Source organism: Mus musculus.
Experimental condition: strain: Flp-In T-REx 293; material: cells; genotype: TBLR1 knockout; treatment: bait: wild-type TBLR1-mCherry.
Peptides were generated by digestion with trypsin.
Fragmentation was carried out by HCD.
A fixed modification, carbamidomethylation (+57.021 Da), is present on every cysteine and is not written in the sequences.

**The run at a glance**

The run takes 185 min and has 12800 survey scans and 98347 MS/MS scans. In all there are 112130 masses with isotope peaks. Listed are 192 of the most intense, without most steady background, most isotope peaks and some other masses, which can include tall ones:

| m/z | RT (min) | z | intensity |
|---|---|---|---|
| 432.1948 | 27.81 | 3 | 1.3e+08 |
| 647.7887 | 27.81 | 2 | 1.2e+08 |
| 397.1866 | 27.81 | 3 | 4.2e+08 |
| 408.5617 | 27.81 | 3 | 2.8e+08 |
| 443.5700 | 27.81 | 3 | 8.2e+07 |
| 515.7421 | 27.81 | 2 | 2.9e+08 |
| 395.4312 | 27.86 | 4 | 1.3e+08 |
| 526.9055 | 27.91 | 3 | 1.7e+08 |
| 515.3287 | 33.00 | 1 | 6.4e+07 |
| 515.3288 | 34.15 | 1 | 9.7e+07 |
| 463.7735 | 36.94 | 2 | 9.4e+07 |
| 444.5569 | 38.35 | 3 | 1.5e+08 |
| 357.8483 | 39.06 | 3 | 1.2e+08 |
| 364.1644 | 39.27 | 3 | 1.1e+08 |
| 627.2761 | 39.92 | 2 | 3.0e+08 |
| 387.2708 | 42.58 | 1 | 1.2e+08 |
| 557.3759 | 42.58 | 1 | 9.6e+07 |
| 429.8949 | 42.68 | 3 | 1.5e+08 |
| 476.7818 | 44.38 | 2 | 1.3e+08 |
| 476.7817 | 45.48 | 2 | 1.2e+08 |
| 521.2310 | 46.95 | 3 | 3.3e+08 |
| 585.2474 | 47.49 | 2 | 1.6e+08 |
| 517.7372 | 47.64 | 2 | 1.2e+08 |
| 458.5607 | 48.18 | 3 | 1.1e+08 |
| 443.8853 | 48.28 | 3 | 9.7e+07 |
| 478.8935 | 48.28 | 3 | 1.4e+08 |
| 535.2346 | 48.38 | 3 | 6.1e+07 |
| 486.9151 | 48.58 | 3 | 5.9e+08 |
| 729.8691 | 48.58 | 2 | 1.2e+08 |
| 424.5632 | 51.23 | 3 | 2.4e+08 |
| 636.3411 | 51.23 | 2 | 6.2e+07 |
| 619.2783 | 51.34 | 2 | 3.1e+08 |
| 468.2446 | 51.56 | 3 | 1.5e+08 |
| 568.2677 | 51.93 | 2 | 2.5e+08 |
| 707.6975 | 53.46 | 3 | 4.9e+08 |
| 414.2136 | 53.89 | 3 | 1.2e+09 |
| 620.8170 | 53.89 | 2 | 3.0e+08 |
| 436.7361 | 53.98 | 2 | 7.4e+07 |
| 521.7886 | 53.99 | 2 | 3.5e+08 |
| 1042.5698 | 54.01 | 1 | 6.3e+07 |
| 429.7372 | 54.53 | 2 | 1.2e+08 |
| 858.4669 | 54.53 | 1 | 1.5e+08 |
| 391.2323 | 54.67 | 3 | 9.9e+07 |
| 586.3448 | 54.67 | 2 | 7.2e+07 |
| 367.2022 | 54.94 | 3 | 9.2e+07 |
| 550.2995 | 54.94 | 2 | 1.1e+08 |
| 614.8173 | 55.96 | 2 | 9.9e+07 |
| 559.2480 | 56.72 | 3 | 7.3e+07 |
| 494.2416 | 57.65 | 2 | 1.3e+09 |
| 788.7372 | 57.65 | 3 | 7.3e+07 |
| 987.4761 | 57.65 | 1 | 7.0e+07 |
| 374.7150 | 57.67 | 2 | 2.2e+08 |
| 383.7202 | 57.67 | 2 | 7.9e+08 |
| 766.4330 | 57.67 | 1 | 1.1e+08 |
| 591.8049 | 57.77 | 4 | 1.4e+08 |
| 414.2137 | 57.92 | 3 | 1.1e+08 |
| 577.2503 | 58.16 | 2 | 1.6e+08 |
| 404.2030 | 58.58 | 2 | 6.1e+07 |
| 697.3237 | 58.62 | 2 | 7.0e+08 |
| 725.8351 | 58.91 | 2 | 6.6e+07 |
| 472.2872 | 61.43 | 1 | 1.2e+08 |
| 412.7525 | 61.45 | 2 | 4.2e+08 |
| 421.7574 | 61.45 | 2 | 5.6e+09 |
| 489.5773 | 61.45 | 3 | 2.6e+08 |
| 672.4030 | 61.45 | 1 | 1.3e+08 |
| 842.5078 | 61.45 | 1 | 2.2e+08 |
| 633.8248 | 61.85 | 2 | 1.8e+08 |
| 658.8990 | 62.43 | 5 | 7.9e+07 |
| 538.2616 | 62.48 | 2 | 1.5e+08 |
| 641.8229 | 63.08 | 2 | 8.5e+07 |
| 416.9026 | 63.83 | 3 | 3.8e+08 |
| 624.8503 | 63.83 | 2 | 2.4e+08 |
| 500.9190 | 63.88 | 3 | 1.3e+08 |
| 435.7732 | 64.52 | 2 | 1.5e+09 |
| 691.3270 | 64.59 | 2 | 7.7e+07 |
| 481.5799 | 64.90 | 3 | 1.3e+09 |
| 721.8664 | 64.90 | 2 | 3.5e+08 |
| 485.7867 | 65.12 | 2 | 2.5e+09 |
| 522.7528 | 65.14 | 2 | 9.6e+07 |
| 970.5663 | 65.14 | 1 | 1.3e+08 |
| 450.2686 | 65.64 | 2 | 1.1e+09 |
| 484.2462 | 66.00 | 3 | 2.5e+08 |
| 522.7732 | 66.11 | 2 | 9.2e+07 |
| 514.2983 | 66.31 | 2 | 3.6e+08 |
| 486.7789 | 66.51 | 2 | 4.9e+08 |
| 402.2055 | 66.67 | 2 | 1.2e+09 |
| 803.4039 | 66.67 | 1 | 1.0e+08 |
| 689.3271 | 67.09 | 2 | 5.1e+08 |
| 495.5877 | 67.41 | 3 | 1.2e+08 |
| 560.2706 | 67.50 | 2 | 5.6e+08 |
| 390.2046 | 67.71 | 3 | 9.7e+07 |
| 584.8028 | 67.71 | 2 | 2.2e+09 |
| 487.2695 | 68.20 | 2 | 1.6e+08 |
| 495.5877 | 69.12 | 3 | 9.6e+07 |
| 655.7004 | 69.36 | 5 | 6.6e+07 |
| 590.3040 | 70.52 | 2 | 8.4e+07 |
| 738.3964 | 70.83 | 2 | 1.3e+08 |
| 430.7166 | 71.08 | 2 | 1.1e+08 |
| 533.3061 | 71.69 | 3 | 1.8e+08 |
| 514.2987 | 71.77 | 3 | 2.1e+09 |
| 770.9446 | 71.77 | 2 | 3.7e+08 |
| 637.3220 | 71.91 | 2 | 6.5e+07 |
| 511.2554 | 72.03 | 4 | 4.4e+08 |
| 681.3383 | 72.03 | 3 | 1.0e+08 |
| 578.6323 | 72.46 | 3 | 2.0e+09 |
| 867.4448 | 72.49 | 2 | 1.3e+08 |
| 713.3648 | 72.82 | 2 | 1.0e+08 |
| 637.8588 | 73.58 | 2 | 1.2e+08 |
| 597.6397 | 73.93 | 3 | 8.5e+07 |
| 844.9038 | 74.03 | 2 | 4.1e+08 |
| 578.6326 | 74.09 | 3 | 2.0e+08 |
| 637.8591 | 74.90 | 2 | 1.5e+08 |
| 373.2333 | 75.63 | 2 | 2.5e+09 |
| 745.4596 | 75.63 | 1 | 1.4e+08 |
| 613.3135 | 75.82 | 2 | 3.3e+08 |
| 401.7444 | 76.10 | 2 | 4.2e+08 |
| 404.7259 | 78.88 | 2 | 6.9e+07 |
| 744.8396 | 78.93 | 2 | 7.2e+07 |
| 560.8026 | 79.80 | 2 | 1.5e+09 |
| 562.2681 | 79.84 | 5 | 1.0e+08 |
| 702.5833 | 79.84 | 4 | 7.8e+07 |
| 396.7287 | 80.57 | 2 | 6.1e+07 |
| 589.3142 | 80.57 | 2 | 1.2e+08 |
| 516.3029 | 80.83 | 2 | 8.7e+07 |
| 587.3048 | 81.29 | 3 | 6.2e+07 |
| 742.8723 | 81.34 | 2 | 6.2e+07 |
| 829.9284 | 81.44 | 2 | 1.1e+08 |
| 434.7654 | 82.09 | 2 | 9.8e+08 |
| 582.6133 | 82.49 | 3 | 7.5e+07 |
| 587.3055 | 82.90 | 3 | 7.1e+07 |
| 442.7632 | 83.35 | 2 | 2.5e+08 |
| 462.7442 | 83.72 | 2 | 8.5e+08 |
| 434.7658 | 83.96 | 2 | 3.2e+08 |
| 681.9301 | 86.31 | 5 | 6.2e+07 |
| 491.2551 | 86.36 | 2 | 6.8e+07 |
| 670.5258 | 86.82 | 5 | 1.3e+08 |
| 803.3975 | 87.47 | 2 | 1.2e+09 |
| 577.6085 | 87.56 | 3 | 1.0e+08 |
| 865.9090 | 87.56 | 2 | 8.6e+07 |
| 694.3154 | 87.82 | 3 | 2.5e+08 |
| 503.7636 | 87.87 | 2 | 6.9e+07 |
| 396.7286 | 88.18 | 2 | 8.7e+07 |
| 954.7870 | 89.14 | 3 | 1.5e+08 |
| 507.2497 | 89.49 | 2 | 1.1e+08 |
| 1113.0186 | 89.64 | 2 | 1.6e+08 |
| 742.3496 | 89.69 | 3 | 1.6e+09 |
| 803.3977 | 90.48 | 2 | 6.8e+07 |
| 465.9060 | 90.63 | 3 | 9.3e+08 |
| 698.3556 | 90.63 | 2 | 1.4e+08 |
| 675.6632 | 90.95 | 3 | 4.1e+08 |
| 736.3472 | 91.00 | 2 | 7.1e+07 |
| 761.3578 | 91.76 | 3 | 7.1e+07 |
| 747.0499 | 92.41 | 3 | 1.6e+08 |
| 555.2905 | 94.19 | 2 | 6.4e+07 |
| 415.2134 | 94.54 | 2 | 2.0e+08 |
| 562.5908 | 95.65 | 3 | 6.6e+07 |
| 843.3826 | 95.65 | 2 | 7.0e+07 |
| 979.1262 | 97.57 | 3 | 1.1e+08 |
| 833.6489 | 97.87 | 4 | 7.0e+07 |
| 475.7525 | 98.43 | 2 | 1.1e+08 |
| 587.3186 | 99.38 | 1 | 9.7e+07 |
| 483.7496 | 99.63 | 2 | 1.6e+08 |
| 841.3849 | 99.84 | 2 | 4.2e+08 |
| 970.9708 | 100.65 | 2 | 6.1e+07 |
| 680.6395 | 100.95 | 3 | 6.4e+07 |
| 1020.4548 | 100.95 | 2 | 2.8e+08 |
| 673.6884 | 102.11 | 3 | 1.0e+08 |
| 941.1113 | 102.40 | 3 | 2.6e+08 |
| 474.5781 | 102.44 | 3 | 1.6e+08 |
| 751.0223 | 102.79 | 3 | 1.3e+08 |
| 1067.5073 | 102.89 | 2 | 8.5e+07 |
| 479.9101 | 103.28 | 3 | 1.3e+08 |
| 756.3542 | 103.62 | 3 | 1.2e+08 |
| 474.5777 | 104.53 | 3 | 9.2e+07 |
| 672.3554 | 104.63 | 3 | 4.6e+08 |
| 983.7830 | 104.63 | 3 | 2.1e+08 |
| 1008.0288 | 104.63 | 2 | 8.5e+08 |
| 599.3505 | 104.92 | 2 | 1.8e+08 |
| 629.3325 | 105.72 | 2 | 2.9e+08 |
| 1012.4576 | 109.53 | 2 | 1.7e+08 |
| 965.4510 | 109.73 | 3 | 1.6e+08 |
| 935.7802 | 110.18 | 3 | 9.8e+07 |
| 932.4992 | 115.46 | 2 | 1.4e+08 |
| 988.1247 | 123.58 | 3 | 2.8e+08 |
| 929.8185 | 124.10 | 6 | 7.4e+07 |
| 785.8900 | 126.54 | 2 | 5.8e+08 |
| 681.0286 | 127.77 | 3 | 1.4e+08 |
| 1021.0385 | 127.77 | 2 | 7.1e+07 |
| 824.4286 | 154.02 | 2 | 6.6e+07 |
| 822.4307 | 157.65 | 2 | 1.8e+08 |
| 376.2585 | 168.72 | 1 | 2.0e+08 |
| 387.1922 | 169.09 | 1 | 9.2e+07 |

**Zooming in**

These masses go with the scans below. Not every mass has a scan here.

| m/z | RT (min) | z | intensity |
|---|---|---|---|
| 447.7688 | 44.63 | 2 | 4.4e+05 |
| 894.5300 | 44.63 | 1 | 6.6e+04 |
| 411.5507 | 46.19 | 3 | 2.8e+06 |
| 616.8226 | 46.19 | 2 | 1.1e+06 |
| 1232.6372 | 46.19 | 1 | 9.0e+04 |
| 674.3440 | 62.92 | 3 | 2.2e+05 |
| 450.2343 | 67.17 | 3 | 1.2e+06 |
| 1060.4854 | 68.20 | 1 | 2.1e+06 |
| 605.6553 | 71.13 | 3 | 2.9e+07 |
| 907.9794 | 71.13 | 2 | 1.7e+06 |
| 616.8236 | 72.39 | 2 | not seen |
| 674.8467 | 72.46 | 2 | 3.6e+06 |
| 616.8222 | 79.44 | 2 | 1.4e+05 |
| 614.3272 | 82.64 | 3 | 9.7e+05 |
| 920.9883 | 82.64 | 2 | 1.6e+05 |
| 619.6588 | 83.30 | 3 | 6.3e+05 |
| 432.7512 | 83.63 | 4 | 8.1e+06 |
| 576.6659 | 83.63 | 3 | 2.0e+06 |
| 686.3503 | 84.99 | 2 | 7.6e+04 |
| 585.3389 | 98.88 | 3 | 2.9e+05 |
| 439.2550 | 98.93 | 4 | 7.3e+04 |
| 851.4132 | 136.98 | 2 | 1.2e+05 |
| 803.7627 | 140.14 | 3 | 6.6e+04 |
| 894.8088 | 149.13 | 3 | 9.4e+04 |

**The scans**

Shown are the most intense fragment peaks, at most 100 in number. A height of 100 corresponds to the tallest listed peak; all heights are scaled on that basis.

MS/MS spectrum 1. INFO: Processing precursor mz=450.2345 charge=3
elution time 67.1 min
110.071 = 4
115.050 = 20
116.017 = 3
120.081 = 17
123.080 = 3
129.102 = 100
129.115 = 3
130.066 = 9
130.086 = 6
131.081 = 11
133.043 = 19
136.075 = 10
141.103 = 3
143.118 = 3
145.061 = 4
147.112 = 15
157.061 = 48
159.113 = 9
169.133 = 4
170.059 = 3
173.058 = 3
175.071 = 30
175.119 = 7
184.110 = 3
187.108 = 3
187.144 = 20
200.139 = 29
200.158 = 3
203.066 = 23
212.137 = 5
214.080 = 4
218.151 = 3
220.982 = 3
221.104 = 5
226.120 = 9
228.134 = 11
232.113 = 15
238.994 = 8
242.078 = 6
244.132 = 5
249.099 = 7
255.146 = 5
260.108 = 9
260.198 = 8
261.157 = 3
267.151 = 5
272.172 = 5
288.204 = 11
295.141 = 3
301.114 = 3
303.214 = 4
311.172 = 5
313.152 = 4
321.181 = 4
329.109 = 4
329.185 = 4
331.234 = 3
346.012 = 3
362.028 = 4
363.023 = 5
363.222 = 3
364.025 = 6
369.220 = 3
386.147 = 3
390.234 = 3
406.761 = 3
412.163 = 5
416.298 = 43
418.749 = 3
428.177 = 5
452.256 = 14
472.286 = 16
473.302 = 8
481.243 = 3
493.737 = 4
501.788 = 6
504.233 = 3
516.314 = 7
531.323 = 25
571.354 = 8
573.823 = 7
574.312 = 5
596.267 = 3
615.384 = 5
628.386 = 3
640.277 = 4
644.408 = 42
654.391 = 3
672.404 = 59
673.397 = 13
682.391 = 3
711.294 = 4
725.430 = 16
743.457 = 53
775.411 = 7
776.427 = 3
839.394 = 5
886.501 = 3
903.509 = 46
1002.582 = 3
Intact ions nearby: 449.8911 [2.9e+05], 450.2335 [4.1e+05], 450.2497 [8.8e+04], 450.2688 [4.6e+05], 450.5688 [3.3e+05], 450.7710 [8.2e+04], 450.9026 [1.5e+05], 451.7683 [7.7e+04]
Peak labels:
147.11: y1
303.21: y2
416.30: y3
531.32: y4
644.41: y5
903.51: y7
452.26: y7^2
1002.58: y8
501.79: y8^2
573.82: y10^2
203.07: b2
129.10: y1-H2O
130.09: y1-NH3
200.14: y3-NH3^2
242.08: b3-H2O
329.11: b4-H2O
428.18: b5-H2O
175.07: a2
226.12: int(GSV-H2O)
244.13: int(GSV)
129.12: imm. R
133.04: imm. C(cam)
Peptide call: SDGSVCVLDLRK - 99%

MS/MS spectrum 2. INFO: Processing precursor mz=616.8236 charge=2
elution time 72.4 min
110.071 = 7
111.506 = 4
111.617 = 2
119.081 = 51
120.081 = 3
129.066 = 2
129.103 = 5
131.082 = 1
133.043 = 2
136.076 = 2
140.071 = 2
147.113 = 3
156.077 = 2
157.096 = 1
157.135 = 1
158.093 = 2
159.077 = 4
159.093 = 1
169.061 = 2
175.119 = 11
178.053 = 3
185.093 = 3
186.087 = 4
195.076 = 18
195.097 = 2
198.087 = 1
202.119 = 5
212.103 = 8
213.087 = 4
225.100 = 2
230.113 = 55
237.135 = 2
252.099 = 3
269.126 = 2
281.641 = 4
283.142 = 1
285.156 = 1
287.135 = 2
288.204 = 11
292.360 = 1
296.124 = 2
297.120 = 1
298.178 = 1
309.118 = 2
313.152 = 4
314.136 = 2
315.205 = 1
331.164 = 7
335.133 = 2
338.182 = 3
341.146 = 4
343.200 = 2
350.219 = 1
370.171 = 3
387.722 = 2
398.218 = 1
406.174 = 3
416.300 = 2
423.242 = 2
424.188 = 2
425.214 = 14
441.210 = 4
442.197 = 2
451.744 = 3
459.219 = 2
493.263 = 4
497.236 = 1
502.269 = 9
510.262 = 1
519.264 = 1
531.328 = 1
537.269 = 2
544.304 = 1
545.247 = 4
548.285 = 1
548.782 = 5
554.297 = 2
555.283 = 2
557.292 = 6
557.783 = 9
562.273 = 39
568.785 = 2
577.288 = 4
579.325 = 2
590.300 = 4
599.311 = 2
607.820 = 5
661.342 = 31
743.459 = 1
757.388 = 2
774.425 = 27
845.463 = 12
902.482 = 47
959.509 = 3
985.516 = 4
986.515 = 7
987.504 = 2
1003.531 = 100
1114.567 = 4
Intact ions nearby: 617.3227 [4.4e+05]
Peak labels:
175.12: y1
338.18: y2
425.21: y3
562.27: y4
661.34: y5
774.43: y6
845.46: y7
902.48: y8
451.74: y8^2
1003.53: y9
502.27: y9^2
230.11: b2
331.16: b3
459.22: b5
158.09: y1-NH3
545.25: y4-NH3
985.52: y9-H2O
493.26: y9-H2O^2
1114.57: y10-NH3
557.29: y10-H2O^2
557.78: y10-NH3^2
212.10: b2-H2O
213.09: b2-NH3
313.15: b3-H2O
314.14: b3-NH3
370.17: b4-H2O
441.21: b5-H2O
442.20: b5-NH3
554.30: b6-H2O
555.28: b6-NH3
202.12: a2
607.82: parent-H2O^2
129.07: int(GA)
131.08: int(TG-CO)
159.08: int(TG)
225.10: int(HS)
237.14: int(VH)
269.13: int(QTG-H2O)
287.14: int(QTG)
343.20: int(TGAL)
350.22: int(LVH)
110.07: imm. H
136.08: imm. Y
Peptide call: TQTGALVHSYR - 99%

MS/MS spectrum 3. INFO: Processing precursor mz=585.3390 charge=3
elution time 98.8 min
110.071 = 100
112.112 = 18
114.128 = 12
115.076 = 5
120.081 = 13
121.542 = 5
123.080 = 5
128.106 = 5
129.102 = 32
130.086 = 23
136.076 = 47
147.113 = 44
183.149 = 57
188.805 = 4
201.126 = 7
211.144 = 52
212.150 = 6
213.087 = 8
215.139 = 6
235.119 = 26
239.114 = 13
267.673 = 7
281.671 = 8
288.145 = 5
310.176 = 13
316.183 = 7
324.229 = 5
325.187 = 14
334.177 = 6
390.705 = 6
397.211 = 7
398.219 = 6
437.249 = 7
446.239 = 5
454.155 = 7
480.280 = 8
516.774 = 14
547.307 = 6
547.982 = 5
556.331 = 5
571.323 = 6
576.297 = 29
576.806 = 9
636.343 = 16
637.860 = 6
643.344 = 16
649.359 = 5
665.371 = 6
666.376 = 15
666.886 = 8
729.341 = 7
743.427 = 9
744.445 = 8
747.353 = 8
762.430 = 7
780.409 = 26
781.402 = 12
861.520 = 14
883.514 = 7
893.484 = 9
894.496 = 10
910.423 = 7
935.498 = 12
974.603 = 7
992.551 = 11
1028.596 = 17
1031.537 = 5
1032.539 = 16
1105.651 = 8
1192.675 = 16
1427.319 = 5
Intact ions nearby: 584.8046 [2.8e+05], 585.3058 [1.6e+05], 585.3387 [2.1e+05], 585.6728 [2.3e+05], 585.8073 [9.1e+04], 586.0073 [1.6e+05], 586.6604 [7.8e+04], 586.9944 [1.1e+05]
Peak labels:
147.11: y1
310.18: y2
480.28: y4
643.34: y5
780.41: y6
390.71: y6^2
893.48: y7
992.55: y8
1105.65: y9
1192.68: y10
665.37: y11^2
211.14: b2
324.23: b3
281.67: b5^2
649.36: b6
325.19: b6^2
861.52: b8
974.60: b9
556.33: b10^2
637.86: b11^2
666.38: b12^2
129.10: y1-H2O
130.09: y1-NH3
316.18: b6-H2O^2
744.45: b7-H2O
112.11: a1
183.15: a2
215.14: int(LT)
239.11: int(TH)
334.18: int(YGL)
437.25: int(HSLV)
110.07: imm. H
136.08: imm. Y
Peptide call: (+26)-LALTHSLVLHYGLYK - 85%

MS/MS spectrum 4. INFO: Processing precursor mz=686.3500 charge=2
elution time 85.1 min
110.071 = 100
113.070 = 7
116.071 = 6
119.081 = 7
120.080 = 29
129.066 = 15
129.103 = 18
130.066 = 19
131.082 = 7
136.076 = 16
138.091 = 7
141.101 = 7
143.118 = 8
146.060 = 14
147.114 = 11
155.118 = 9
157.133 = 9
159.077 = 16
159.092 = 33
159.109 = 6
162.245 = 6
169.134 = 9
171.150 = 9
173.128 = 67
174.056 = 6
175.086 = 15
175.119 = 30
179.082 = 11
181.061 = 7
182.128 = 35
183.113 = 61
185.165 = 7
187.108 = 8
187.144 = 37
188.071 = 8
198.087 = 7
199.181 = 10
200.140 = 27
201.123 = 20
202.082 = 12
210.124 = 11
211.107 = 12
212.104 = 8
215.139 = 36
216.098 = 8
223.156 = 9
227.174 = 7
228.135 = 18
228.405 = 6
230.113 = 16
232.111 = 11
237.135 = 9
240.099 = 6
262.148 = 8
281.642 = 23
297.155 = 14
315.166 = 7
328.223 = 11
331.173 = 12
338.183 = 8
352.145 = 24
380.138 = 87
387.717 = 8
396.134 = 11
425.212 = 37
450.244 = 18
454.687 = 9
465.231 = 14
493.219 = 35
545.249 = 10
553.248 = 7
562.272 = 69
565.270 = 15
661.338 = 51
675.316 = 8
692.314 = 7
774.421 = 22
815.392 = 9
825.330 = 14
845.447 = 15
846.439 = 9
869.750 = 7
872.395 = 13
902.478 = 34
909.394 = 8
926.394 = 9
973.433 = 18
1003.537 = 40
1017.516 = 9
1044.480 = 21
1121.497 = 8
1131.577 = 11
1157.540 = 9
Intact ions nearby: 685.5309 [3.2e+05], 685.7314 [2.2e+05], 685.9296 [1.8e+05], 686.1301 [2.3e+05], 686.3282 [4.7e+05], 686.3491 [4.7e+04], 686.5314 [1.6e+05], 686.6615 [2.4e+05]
Peak labels:
175.12: y1
450.24: y4
565.27: y5
872.40: y8
973.43: y9
1044.48: y10
1157.54: y11
215.14: b2
328.22: b3
187.14: a2
120.08: imm. F
136.08: imm. Y
Peptide call: TLLATGSYDGFAR - 90%

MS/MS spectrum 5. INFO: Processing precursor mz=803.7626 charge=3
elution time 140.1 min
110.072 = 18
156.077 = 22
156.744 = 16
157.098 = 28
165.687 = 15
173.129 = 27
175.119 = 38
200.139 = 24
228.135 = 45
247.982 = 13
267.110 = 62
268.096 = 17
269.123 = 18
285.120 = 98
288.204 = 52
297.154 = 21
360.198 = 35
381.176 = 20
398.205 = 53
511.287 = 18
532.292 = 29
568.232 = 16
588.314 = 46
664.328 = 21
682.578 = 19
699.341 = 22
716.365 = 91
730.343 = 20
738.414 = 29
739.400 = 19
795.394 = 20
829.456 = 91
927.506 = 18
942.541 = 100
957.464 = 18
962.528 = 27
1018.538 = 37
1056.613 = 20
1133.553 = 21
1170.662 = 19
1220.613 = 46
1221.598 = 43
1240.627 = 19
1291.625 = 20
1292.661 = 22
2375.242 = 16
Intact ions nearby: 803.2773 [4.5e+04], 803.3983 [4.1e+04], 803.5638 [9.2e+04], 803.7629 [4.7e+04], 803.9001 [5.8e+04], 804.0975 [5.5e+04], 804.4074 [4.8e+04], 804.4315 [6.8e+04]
Peak labels:
175.12: y1
360.20: y3
588.31: y5
716.37: y6
829.46: y7
942.54: y8
285.12: b2
398.21: b3
511.29: b4
738.41: b6
1240.63: b11
699.34: y6-NH3
267.11: b2-H2O
268.10: b2-NH3
381.18: b3-NH3
200.14: int(LN-CO)
228.14: int(LN)
Peptide call: (ac)-NQILNLTTDNANILLQIDNAR - 80%

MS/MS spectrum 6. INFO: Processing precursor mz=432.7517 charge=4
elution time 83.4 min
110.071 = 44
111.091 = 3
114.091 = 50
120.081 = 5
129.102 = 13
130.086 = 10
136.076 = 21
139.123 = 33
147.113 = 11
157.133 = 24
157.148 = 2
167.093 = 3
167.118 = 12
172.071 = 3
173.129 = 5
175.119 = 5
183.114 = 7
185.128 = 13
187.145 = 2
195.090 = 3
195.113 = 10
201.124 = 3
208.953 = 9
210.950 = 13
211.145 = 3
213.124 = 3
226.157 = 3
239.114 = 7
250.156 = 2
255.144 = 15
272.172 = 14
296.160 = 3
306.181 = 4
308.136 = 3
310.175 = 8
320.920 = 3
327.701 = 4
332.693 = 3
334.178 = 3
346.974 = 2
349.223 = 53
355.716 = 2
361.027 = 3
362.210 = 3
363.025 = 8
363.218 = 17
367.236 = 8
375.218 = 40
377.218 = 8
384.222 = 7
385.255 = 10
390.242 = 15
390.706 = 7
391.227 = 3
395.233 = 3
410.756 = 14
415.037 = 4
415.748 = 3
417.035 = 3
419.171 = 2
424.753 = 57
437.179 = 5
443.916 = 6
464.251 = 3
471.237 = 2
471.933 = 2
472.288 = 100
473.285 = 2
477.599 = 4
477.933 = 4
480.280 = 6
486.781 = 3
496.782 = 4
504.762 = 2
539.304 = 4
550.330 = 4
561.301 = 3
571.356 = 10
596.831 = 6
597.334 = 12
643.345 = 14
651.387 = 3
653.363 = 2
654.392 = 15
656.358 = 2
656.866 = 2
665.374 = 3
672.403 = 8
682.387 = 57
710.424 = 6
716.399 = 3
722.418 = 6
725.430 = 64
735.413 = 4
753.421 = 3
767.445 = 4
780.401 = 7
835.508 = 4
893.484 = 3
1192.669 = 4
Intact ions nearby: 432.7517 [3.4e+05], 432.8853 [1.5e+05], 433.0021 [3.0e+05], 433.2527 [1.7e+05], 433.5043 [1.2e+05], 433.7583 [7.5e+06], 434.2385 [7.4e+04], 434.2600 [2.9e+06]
Relative to scan 3, the neutral mass is about 26.02 Da lighter. Recurring here: scan 3's y2, y4, y5, y6, y6^2, y7, y10 and y11^2. Moved by the same mass, divided by the ion's charge: scan 3's b2 to 185.13, b8 to 835.51, b12^2 to 653.36.
Peak labels:
147.11: y1
310.18: y2
480.28: y4
643.35: y5
780.40: y6
390.71: y6^2
893.48: y7
496.78: y8^2
1192.67: y10
596.83: y10^2
665.37: y11^2
443.92: y11^3
477.60: y12^3
185.13: b2
835.51: b8
653.36: b12^2
129.10: y1-H2O
130.09: y1-NH3
656.36: y11-H2O^2
167.12: b2-H2O
157.13: a2
334.18: int(YGL)
471.24: int(LHYG)
110.07: imm. H
136.08: imm. Y
477.93: y12^3 13C
656.87: y11-H2O^2 13C
Peptide call: LALTHSLVLHYGLYK - 99%

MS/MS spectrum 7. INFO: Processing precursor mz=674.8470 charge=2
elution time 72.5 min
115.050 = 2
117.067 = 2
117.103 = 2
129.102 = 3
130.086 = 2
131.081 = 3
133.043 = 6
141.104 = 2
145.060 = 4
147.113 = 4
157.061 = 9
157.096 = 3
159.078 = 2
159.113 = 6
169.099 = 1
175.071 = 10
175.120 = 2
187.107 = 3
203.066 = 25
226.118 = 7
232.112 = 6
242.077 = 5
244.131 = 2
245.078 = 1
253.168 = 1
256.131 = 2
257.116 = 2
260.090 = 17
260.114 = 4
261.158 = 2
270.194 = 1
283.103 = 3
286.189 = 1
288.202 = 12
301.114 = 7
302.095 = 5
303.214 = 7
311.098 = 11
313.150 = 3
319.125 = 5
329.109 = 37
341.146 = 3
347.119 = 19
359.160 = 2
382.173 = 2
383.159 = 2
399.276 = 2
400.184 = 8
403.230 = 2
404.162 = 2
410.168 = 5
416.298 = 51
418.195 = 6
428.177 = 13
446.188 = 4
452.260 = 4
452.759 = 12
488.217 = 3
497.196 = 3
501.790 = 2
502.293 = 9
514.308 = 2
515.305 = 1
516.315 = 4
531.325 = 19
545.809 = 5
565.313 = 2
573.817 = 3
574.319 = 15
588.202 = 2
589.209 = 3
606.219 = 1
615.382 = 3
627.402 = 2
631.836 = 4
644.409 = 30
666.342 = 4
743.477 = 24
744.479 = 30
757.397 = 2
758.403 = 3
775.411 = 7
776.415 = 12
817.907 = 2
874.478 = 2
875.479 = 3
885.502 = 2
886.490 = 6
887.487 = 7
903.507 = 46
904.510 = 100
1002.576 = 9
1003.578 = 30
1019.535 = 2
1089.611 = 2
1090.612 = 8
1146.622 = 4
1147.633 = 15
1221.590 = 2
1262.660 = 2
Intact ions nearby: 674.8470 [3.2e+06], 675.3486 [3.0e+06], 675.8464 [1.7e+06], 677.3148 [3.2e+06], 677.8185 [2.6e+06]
The same neutral mass as scan 1, in a different charge state, but 5 min later. Recurring here: that scan's y3, y4, y5, y7, y7^2, y8, y8^2 and y10^2.
Peak labels:
147.11: y1
303.21: y2
416.30: y3
531.33: y4
644.41: y5
743.48: y6
903.51: y7
452.26: y7^2
1002.58: y8
501.79: y8^2
1089.61: y9
1146.62: y10
573.82: y10^2
203.07: b2
260.09: b3
347.12: b4
446.19: b5
606.22: b6
129.10: y1-H2O
130.09: y1-NH3
286.19: y2-NH3
399.28: y3-NH3
885.50: y7-H2O
242.08: b3-H2O
329.11: b4-H2O
428.18: b5-H2O
588.20: b6-H2O
175.07: a2
319.13: a4
418.20: a5
117.07: int(GS-CO)
145.06: int(GS)
159.11: int(SV-CO)
169.10: int(SV-H2O)
187.11: int(SV)
226.12: int(GSV-H2O)
244.13: int(GSV)
270.19: int(LR)
404.16: int(GSVC)
488.22: int(CVLD)
133.04: imm. C(cam)
Peptide call: SDGSVCVLDLRK - 99%

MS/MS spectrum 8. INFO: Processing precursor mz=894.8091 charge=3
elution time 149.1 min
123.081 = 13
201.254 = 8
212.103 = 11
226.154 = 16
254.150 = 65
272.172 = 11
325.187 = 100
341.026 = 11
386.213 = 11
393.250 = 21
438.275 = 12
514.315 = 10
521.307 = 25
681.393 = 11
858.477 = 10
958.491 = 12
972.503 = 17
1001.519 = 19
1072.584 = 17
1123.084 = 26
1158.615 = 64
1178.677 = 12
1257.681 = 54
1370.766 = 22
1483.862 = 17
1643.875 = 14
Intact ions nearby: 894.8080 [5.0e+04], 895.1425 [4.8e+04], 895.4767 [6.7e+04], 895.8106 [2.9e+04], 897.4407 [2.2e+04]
Peak labels:
272.17: y2
386.21: y3
514.32: y4
972.50: y8
1158.62: y10
1257.68: y11
1370.77: y12
1483.86: y13
1643.88: y14
1001.52: y18^2
1123.08: y21^2
254.15: b2
325.19: b3
438.28: b4
681.39: b7
521.31: b5-H2O
226.15: a2
212.10: int(NP)
Peptide call: (+26)-INALTAASEAACLIVSVDETIKNPR - 90%

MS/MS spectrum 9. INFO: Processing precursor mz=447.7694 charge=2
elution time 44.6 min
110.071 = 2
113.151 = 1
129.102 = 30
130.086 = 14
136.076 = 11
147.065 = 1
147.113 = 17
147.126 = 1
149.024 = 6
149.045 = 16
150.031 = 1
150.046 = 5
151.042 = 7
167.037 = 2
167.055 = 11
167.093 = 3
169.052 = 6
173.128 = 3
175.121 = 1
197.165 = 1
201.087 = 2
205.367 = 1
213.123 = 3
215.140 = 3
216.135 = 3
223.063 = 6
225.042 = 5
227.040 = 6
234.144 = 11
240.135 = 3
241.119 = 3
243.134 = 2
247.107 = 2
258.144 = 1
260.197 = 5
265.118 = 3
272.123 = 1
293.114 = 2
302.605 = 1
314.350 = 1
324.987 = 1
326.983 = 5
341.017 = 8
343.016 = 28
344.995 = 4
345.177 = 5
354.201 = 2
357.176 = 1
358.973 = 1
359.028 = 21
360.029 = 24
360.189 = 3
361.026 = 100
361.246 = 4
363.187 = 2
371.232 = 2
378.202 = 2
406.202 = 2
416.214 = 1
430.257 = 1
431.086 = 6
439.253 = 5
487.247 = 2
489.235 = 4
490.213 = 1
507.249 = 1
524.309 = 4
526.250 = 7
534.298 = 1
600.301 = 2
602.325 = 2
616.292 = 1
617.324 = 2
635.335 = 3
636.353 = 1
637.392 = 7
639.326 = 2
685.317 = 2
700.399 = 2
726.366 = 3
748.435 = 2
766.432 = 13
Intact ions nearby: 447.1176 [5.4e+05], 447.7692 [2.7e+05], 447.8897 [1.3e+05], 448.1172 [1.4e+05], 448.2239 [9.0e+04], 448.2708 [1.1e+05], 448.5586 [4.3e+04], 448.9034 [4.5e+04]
Peak labels:
147.11: y1
260.20: y2
361.25: y3
524.31: y4
637.39: y5
766.43: y6
258.14: b2
371.23: b3
534.30: b4
635.34: b5
748.44: b6
129.10: y1-H2O
130.09: y1-NH3
240.14: b2-H2O
241.12: b2-NH3
354.20: b3-NH3
617.32: b5-H2O
439.25: parent-NH3^2
378.20: int(IYT)
507.25: int(EIYT)
136.08: imm. Y
Peptide call: KEIYTIK - 99%

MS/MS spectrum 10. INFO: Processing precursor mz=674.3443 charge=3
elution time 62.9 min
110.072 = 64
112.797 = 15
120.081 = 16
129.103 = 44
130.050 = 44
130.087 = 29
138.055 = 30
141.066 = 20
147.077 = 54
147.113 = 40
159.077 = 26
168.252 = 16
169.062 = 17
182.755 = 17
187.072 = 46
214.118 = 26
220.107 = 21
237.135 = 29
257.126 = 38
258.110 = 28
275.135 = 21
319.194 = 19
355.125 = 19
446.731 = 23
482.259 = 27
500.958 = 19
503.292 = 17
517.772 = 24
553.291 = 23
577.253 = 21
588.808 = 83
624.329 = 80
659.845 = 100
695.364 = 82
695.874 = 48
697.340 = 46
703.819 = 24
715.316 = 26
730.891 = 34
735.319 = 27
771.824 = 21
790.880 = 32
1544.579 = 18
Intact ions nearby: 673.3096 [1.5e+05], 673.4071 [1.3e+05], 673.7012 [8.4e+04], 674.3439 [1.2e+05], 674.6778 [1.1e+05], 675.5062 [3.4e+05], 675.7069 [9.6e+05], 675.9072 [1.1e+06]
Peak labels:
147.08: y1
275.14: y2
446.73: b8^2
482.26: b9^2
517.77: b10^2
553.29: b11^2
588.81: b12^2
624.33: b13^2
659.85: b14^2
695.36: b15^2
730.89: b16^2
130.05: y1-NH3
257.13: y2-H2O
258.11: y2-NH3
214.12: int(AAA)
110.07: imm. H
Peptide call: DKLAQQHAAAAAAAAAATNQQ - 99%

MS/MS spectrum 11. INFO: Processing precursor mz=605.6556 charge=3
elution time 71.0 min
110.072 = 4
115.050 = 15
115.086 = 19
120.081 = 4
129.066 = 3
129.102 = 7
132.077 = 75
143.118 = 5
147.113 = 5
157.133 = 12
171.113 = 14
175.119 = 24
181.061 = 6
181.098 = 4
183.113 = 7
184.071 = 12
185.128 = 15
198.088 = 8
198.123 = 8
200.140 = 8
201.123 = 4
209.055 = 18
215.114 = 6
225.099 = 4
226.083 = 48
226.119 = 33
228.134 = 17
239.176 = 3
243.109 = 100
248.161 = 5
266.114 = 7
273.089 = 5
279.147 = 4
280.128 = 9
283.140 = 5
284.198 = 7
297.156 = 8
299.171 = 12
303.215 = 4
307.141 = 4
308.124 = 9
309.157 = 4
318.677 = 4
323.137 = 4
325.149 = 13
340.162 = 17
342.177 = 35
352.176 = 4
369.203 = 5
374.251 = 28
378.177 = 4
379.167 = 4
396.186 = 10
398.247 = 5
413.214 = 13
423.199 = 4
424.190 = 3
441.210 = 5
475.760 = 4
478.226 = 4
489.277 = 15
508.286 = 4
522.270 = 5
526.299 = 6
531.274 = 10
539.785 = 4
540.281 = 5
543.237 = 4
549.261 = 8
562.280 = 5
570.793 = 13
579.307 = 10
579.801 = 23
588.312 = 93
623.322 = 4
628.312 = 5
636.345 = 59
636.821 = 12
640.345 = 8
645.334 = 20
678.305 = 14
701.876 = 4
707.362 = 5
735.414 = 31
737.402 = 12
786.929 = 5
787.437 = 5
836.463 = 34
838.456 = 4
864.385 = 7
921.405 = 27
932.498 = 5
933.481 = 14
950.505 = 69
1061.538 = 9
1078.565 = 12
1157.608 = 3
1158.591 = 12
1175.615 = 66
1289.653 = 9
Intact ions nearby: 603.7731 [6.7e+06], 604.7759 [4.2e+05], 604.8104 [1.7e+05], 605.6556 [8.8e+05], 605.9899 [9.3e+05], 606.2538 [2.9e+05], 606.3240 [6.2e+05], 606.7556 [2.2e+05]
Peak labels:
175.12: y1
303.22: y2
374.25: y3
489.28: y4
636.35: y5
318.68: y5^2
735.41: y6
836.46: y7
950.51: y8
475.76: y8^2
1078.57: y9
539.79: y9^2
1175.62: y10
588.31: y10^2
1289.65: y11
645.33: y11^2
701.88: y12^2
786.93: y14^2
243.11: b2
342.18: b3
413.21: b4
526.30: b5
640.35: b6
932.50: y8-H2O
933.48: y8-NH3
1061.54: y9-NH3
531.27: y9-NH3^2
1157.61: y10-H2O
1158.59: y10-NH3
579.31: y10-H2O^2
579.80: y10-NH3^2
636.82: y11-NH3^2
225.10: b2-H2O
226.08: b2-NH3
325.15: b3-NH3
396.19: b4-NH3
508.29: b5-H2O
215.11: a2
143.12: int(VA-CO)
157.13: int(AL-CO)
171.11: int(VA)
183.11: int(TV-H2O)
185.13: int(AL)
198.12: int(PQ-CO)
200.14: int(AK)
201.12: int(TV)
226.12: int(PQ)
228.13: int(QV)
284.20: int(VAL)
299.17: int(QVA)
340.16: int(NPQ)
441.21: int(PQNT)
540.28: int(PQNTV)
120.08: imm. F
787.44: y14^2 13C
Peptide call: NQVALNPQNTVFDAKR - 99%

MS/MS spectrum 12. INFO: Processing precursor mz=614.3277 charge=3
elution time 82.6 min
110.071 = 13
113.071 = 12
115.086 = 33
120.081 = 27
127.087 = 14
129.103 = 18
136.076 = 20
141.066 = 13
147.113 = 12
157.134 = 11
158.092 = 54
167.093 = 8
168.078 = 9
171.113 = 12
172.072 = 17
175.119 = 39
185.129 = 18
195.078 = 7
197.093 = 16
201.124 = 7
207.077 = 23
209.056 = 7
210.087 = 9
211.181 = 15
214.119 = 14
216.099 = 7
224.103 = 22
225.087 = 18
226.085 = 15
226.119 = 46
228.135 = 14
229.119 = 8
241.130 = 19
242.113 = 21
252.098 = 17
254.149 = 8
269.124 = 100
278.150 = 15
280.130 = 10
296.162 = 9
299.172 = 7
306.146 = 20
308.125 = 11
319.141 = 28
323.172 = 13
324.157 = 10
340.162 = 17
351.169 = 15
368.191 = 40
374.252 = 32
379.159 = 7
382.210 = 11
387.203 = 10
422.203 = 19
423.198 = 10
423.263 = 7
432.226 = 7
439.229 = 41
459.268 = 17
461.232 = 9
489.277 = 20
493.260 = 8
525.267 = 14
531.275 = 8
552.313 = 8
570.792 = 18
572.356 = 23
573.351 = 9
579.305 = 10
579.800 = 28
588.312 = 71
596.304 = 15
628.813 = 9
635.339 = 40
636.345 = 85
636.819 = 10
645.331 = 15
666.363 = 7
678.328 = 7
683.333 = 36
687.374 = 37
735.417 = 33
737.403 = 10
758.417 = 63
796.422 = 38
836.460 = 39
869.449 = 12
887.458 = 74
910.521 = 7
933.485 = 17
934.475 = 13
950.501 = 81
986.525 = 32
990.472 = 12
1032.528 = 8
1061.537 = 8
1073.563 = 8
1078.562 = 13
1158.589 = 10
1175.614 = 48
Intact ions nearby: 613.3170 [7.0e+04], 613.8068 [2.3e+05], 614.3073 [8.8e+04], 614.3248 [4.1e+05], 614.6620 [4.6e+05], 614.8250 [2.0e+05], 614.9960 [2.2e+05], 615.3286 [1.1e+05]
Compared with scan 11, this peptide measures about 26.02 Da heavier. Shared peaks include that scan's y5, y6, y7, y8, y9, y10, y10^2 and y11^2. Shifted by that mass: scan 11's b2 to 269.12, b3 to 368.19, b4 to 439.23, b5 to 552.31, b6 to 666.36.
Peak labels:
175.12: y1
374.25: y3
489.28: y4
636.35: y5
735.42: y6
836.46: y7
950.50: y8
1078.56: y9
1175.61: y10
588.31: y10^2
645.33: y11^2
141.07: b1
269.12: b2
368.19: b3
439.23: b4
552.31: b5
666.36: b6
158.09: y1-NH3
933.49: y8-NH3
1061.54: y9-NH3
531.28: y9-NH3^2
1158.59: y10-NH3
579.31: y10-H2O^2
579.80: y10-NH3^2
636.82: y11-NH3^2
252.10: b2-NH3
351.17: b3-NH3
422.20: b4-NH3
113.07: a1
241.13: a2
157.13: int(AL-CO)
171.11: int(VA)
185.13: int(AL)
201.12: int(TV)
216.10: int(NT)
226.12: int(PQ)
228.14: int(QV)
299.17: int(QVA)
340.16: int(NPQ)
120.08: imm. F
Peptide call: (+26)-NQVALNPQNTVFDAKR - 85%

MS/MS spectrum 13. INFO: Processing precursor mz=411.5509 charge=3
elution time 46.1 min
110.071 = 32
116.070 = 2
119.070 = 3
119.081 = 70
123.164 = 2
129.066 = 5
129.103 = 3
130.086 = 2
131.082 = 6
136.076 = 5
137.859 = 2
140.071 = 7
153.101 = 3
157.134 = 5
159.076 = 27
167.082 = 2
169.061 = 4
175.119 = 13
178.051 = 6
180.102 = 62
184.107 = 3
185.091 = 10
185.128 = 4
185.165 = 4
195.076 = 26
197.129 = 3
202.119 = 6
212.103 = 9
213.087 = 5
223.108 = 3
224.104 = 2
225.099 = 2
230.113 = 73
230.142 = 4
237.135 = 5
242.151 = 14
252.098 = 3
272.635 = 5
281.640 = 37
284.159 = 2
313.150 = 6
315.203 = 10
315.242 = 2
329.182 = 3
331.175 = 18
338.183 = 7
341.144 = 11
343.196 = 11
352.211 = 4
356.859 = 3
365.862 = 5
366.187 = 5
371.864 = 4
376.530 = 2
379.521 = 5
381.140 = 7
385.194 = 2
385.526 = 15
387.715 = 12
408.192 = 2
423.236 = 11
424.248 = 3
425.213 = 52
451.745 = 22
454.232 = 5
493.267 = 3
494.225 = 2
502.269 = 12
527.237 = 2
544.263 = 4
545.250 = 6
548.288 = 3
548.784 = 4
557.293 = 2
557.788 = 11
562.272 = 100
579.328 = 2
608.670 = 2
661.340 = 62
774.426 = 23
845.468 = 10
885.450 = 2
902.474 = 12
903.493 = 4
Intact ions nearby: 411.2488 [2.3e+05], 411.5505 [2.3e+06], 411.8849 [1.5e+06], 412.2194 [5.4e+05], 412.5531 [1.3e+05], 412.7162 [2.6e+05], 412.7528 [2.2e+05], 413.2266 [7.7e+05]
The same neutral mass as scan 2, in a different charge state, but 26 min earlier. Shared peaks include scan 2's y3, y4, y5, y6, y7, y8, y8^2 and y9^2.
Peak labels:
175.12: y1
338.18: y2
425.21: y3
562.27: y4
281.64: y4^2
661.34: y5
331.18: y5^2
774.43: y6
387.72: y6^2
845.47: y7
423.24: y7^2
902.47: y8
451.75: y8^2
502.27: y9^2
230.11: b2
408.19: y3-NH3
544.26: y4-H2O
545.25: y4-NH3
272.64: y4-H2O^2
885.45: y8-NH3
493.27: y9-H2O^2
557.29: y10-H2O^2
557.79: y10-NH3^2
212.10: b2-H2O
213.09: b2-NH3
313.15: b3-H2O
202.12: a2
129.07: int(GA)
131.08: int(TG-CO)
157.13: int(AL-CO)
159.08: int(TG)
185.13: int(AL)
225.10: int(HS)
237.14: int(VH)
242.15: int(GAL)
343.20: int(TGAL)
110.07: imm. H
136.08: imm. Y
Peptide call: TQTGALVHSYR - 99%

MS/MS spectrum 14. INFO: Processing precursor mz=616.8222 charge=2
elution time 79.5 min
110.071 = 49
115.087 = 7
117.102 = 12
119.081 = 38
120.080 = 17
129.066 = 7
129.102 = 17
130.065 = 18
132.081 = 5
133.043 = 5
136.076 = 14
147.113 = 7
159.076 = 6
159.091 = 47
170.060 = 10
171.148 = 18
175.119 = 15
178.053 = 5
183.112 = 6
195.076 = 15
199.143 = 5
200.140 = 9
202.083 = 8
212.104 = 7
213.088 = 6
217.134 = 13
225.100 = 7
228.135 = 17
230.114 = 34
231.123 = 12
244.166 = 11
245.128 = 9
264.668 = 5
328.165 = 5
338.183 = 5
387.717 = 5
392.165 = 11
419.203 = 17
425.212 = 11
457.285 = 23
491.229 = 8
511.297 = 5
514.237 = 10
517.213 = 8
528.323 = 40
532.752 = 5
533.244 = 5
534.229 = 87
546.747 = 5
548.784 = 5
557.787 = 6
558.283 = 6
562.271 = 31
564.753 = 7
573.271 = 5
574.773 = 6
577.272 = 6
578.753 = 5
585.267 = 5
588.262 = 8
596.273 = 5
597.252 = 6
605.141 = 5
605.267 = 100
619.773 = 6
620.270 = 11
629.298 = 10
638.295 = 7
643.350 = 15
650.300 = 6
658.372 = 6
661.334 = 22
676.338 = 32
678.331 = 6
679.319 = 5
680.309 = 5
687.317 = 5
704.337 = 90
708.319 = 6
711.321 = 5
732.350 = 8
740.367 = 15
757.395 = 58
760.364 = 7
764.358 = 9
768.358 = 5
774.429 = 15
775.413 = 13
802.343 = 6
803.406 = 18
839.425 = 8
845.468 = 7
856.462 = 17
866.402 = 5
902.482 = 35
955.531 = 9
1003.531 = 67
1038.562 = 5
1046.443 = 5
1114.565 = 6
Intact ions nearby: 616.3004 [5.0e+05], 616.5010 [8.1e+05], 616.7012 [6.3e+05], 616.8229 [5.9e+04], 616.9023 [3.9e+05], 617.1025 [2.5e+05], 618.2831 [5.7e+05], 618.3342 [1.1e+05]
Same neutral mass as scan 13, at another charge, but 33 min later. Recurring here: scan 13's y2, y3, y4, y5, y6, y6^2, y7 and y8.
Peak labels:
175.12: y1
338.18: y2
425.21: y3
562.27: y4
661.33: y5
774.43: y6
387.72: y6^2
845.47: y7
902.48: y8
1003.53: y9
230.11: b2
757.40: y6-NH3
1114.57: y10-NH3
557.79: y10-NH3^2
212.10: b2-H2O
213.09: b2-NH3
110.07: imm. H
136.08: imm. Y
558.28: y10-NH3^2 13C
Peptide call: TQTGALVHSYR - 99%

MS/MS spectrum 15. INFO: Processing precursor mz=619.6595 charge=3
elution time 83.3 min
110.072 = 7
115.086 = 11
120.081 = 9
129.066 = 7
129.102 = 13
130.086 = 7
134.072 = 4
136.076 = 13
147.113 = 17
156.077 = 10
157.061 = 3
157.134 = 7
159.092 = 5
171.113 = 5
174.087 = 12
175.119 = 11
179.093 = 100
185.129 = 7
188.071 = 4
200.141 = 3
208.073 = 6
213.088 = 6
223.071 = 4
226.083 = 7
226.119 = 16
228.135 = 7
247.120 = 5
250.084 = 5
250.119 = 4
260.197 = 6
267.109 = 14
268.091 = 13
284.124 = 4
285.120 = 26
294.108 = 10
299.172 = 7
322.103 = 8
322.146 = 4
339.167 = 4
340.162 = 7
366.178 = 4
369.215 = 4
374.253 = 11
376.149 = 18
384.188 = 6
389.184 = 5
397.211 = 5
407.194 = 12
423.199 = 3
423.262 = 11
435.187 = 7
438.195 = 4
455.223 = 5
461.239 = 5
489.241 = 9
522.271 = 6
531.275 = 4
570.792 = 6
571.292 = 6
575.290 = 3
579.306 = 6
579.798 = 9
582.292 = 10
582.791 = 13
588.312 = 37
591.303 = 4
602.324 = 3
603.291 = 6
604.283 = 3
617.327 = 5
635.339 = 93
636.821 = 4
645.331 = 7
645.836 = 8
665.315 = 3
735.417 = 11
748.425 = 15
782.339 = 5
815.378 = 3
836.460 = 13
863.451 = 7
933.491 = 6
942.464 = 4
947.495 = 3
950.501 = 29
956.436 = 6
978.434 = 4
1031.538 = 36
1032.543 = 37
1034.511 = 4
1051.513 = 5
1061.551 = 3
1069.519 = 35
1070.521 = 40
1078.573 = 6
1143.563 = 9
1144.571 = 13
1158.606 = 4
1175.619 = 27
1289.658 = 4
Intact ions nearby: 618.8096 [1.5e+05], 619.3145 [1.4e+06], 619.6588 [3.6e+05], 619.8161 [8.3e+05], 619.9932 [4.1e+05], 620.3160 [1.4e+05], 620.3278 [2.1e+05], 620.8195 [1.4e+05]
Against scan 11, this peptide measures about 42.01 Da heavier. Recurring here: that scan's y6, y7, y8, y9, y10, y10^2, y11 and y11^2. Shifted by that mass: that scan's b2 to 285.12, b3 to 384.19, b4 to 455.22.
Peak labels:
175.12: y1
374.25: y3
735.42: y6
836.46: y7
950.50: y8
1078.57: y9
1175.62: y10
588.31: y10^2
1289.66: y11
645.33: y11^2
157.06: b1
285.12: b2
384.19: b3
455.22: b4
933.49: y8-NH3
1061.55: y9-NH3
531.28: y9-NH3^2
1158.61: y10-NH3
579.31: y10-H2O^2
579.80: y10-NH3^2
636.82: y11-NH3^2
267.11: b2-H2O
268.09: b2-NH3
366.18: b3-H2O
438.20: b4-NH3
129.07: a1
299.17: int(QVA)
340.16: int(NPQ)
120.08: imm. F
645.84: y11^2 13C
Peptide call: (ac)-NQVALNPQNTVFDAKR - 70%

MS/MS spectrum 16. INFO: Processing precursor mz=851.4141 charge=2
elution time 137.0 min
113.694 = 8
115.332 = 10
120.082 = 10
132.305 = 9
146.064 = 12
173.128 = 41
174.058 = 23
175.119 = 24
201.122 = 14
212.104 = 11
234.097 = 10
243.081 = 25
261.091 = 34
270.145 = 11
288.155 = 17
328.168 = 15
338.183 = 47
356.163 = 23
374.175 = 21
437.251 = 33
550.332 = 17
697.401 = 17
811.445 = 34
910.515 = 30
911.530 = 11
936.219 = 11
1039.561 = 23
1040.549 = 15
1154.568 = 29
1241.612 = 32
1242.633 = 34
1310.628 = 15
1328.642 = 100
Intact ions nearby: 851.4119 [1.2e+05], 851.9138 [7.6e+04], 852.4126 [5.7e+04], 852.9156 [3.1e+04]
Peak labels:
175.12: y1
338.18: y2
437.25: y3
550.33: y4
697.40: y5
811.45: y6
910.52: y7
1039.56: y8
1154.57: y9
1241.61: y10
1328.64: y11
174.06: b1
261.09: b2
374.18: b3
1310.63: y11-H2O
243.08: b2-H2O
356.16: b3-H2O
146.06: a1
173.13: int(SI-CO)
201.12: int(SI)
270.15: int(SIS-H2O)
288.16: int(SIS)
120.08: imm. F
Peptide call: (ac)-MSISSDEVNFLVYR - 99%

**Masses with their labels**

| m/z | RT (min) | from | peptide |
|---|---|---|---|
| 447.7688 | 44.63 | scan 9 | KEIYTIK |
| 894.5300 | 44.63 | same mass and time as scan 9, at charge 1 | KEIYTIK |
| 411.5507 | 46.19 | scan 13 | TQTGALVHSYR |
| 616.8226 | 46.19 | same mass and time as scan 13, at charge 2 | TQTGALVHSYR |
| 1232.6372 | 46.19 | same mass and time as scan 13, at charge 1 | TQTGALVHSYR |
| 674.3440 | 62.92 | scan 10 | DKLAQQHAAAAAAAAAATNQQ |
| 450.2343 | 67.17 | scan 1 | SDGSVCVLDLRK |
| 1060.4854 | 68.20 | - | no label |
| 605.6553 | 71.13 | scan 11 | NQVALNPQNTVFDAKR |
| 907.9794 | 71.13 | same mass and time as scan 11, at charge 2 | NQVALNPQNTVFDAKR |
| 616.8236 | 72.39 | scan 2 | TQTGALVHSYR |
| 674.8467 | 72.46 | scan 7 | SDGSVCVLDLRK |
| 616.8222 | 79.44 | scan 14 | TQTGALVHSYR |
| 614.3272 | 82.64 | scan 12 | (+26)-NQVALNPQNTVFDAKR |
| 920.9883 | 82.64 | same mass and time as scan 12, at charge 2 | (+26)-NQVALNPQNTVFDAKR |
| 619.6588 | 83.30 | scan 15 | (ac)-NQVALNPQNTVFDAKR (uncertain) |
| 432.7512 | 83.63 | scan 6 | LALTHSLVLHYGLYK |
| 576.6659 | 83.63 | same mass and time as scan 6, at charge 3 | LALTHSLVLHYGLYK |
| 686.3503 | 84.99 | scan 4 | TLLATGSYDGFAR |
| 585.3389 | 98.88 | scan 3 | (+26)-LALTHSLVLHYGLYK |
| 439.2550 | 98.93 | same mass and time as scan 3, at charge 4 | (+26)-LALTHSLVLHYGLYK |
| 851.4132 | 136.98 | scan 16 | (ac)-MSISSDEVNFLVYR |
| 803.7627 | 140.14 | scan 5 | (ac)-NQILNLTTDNANILLQIDNAR (uncertain) |
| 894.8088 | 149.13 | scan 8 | (+26)-INALTAASEAACLIVSVDETIKNPR |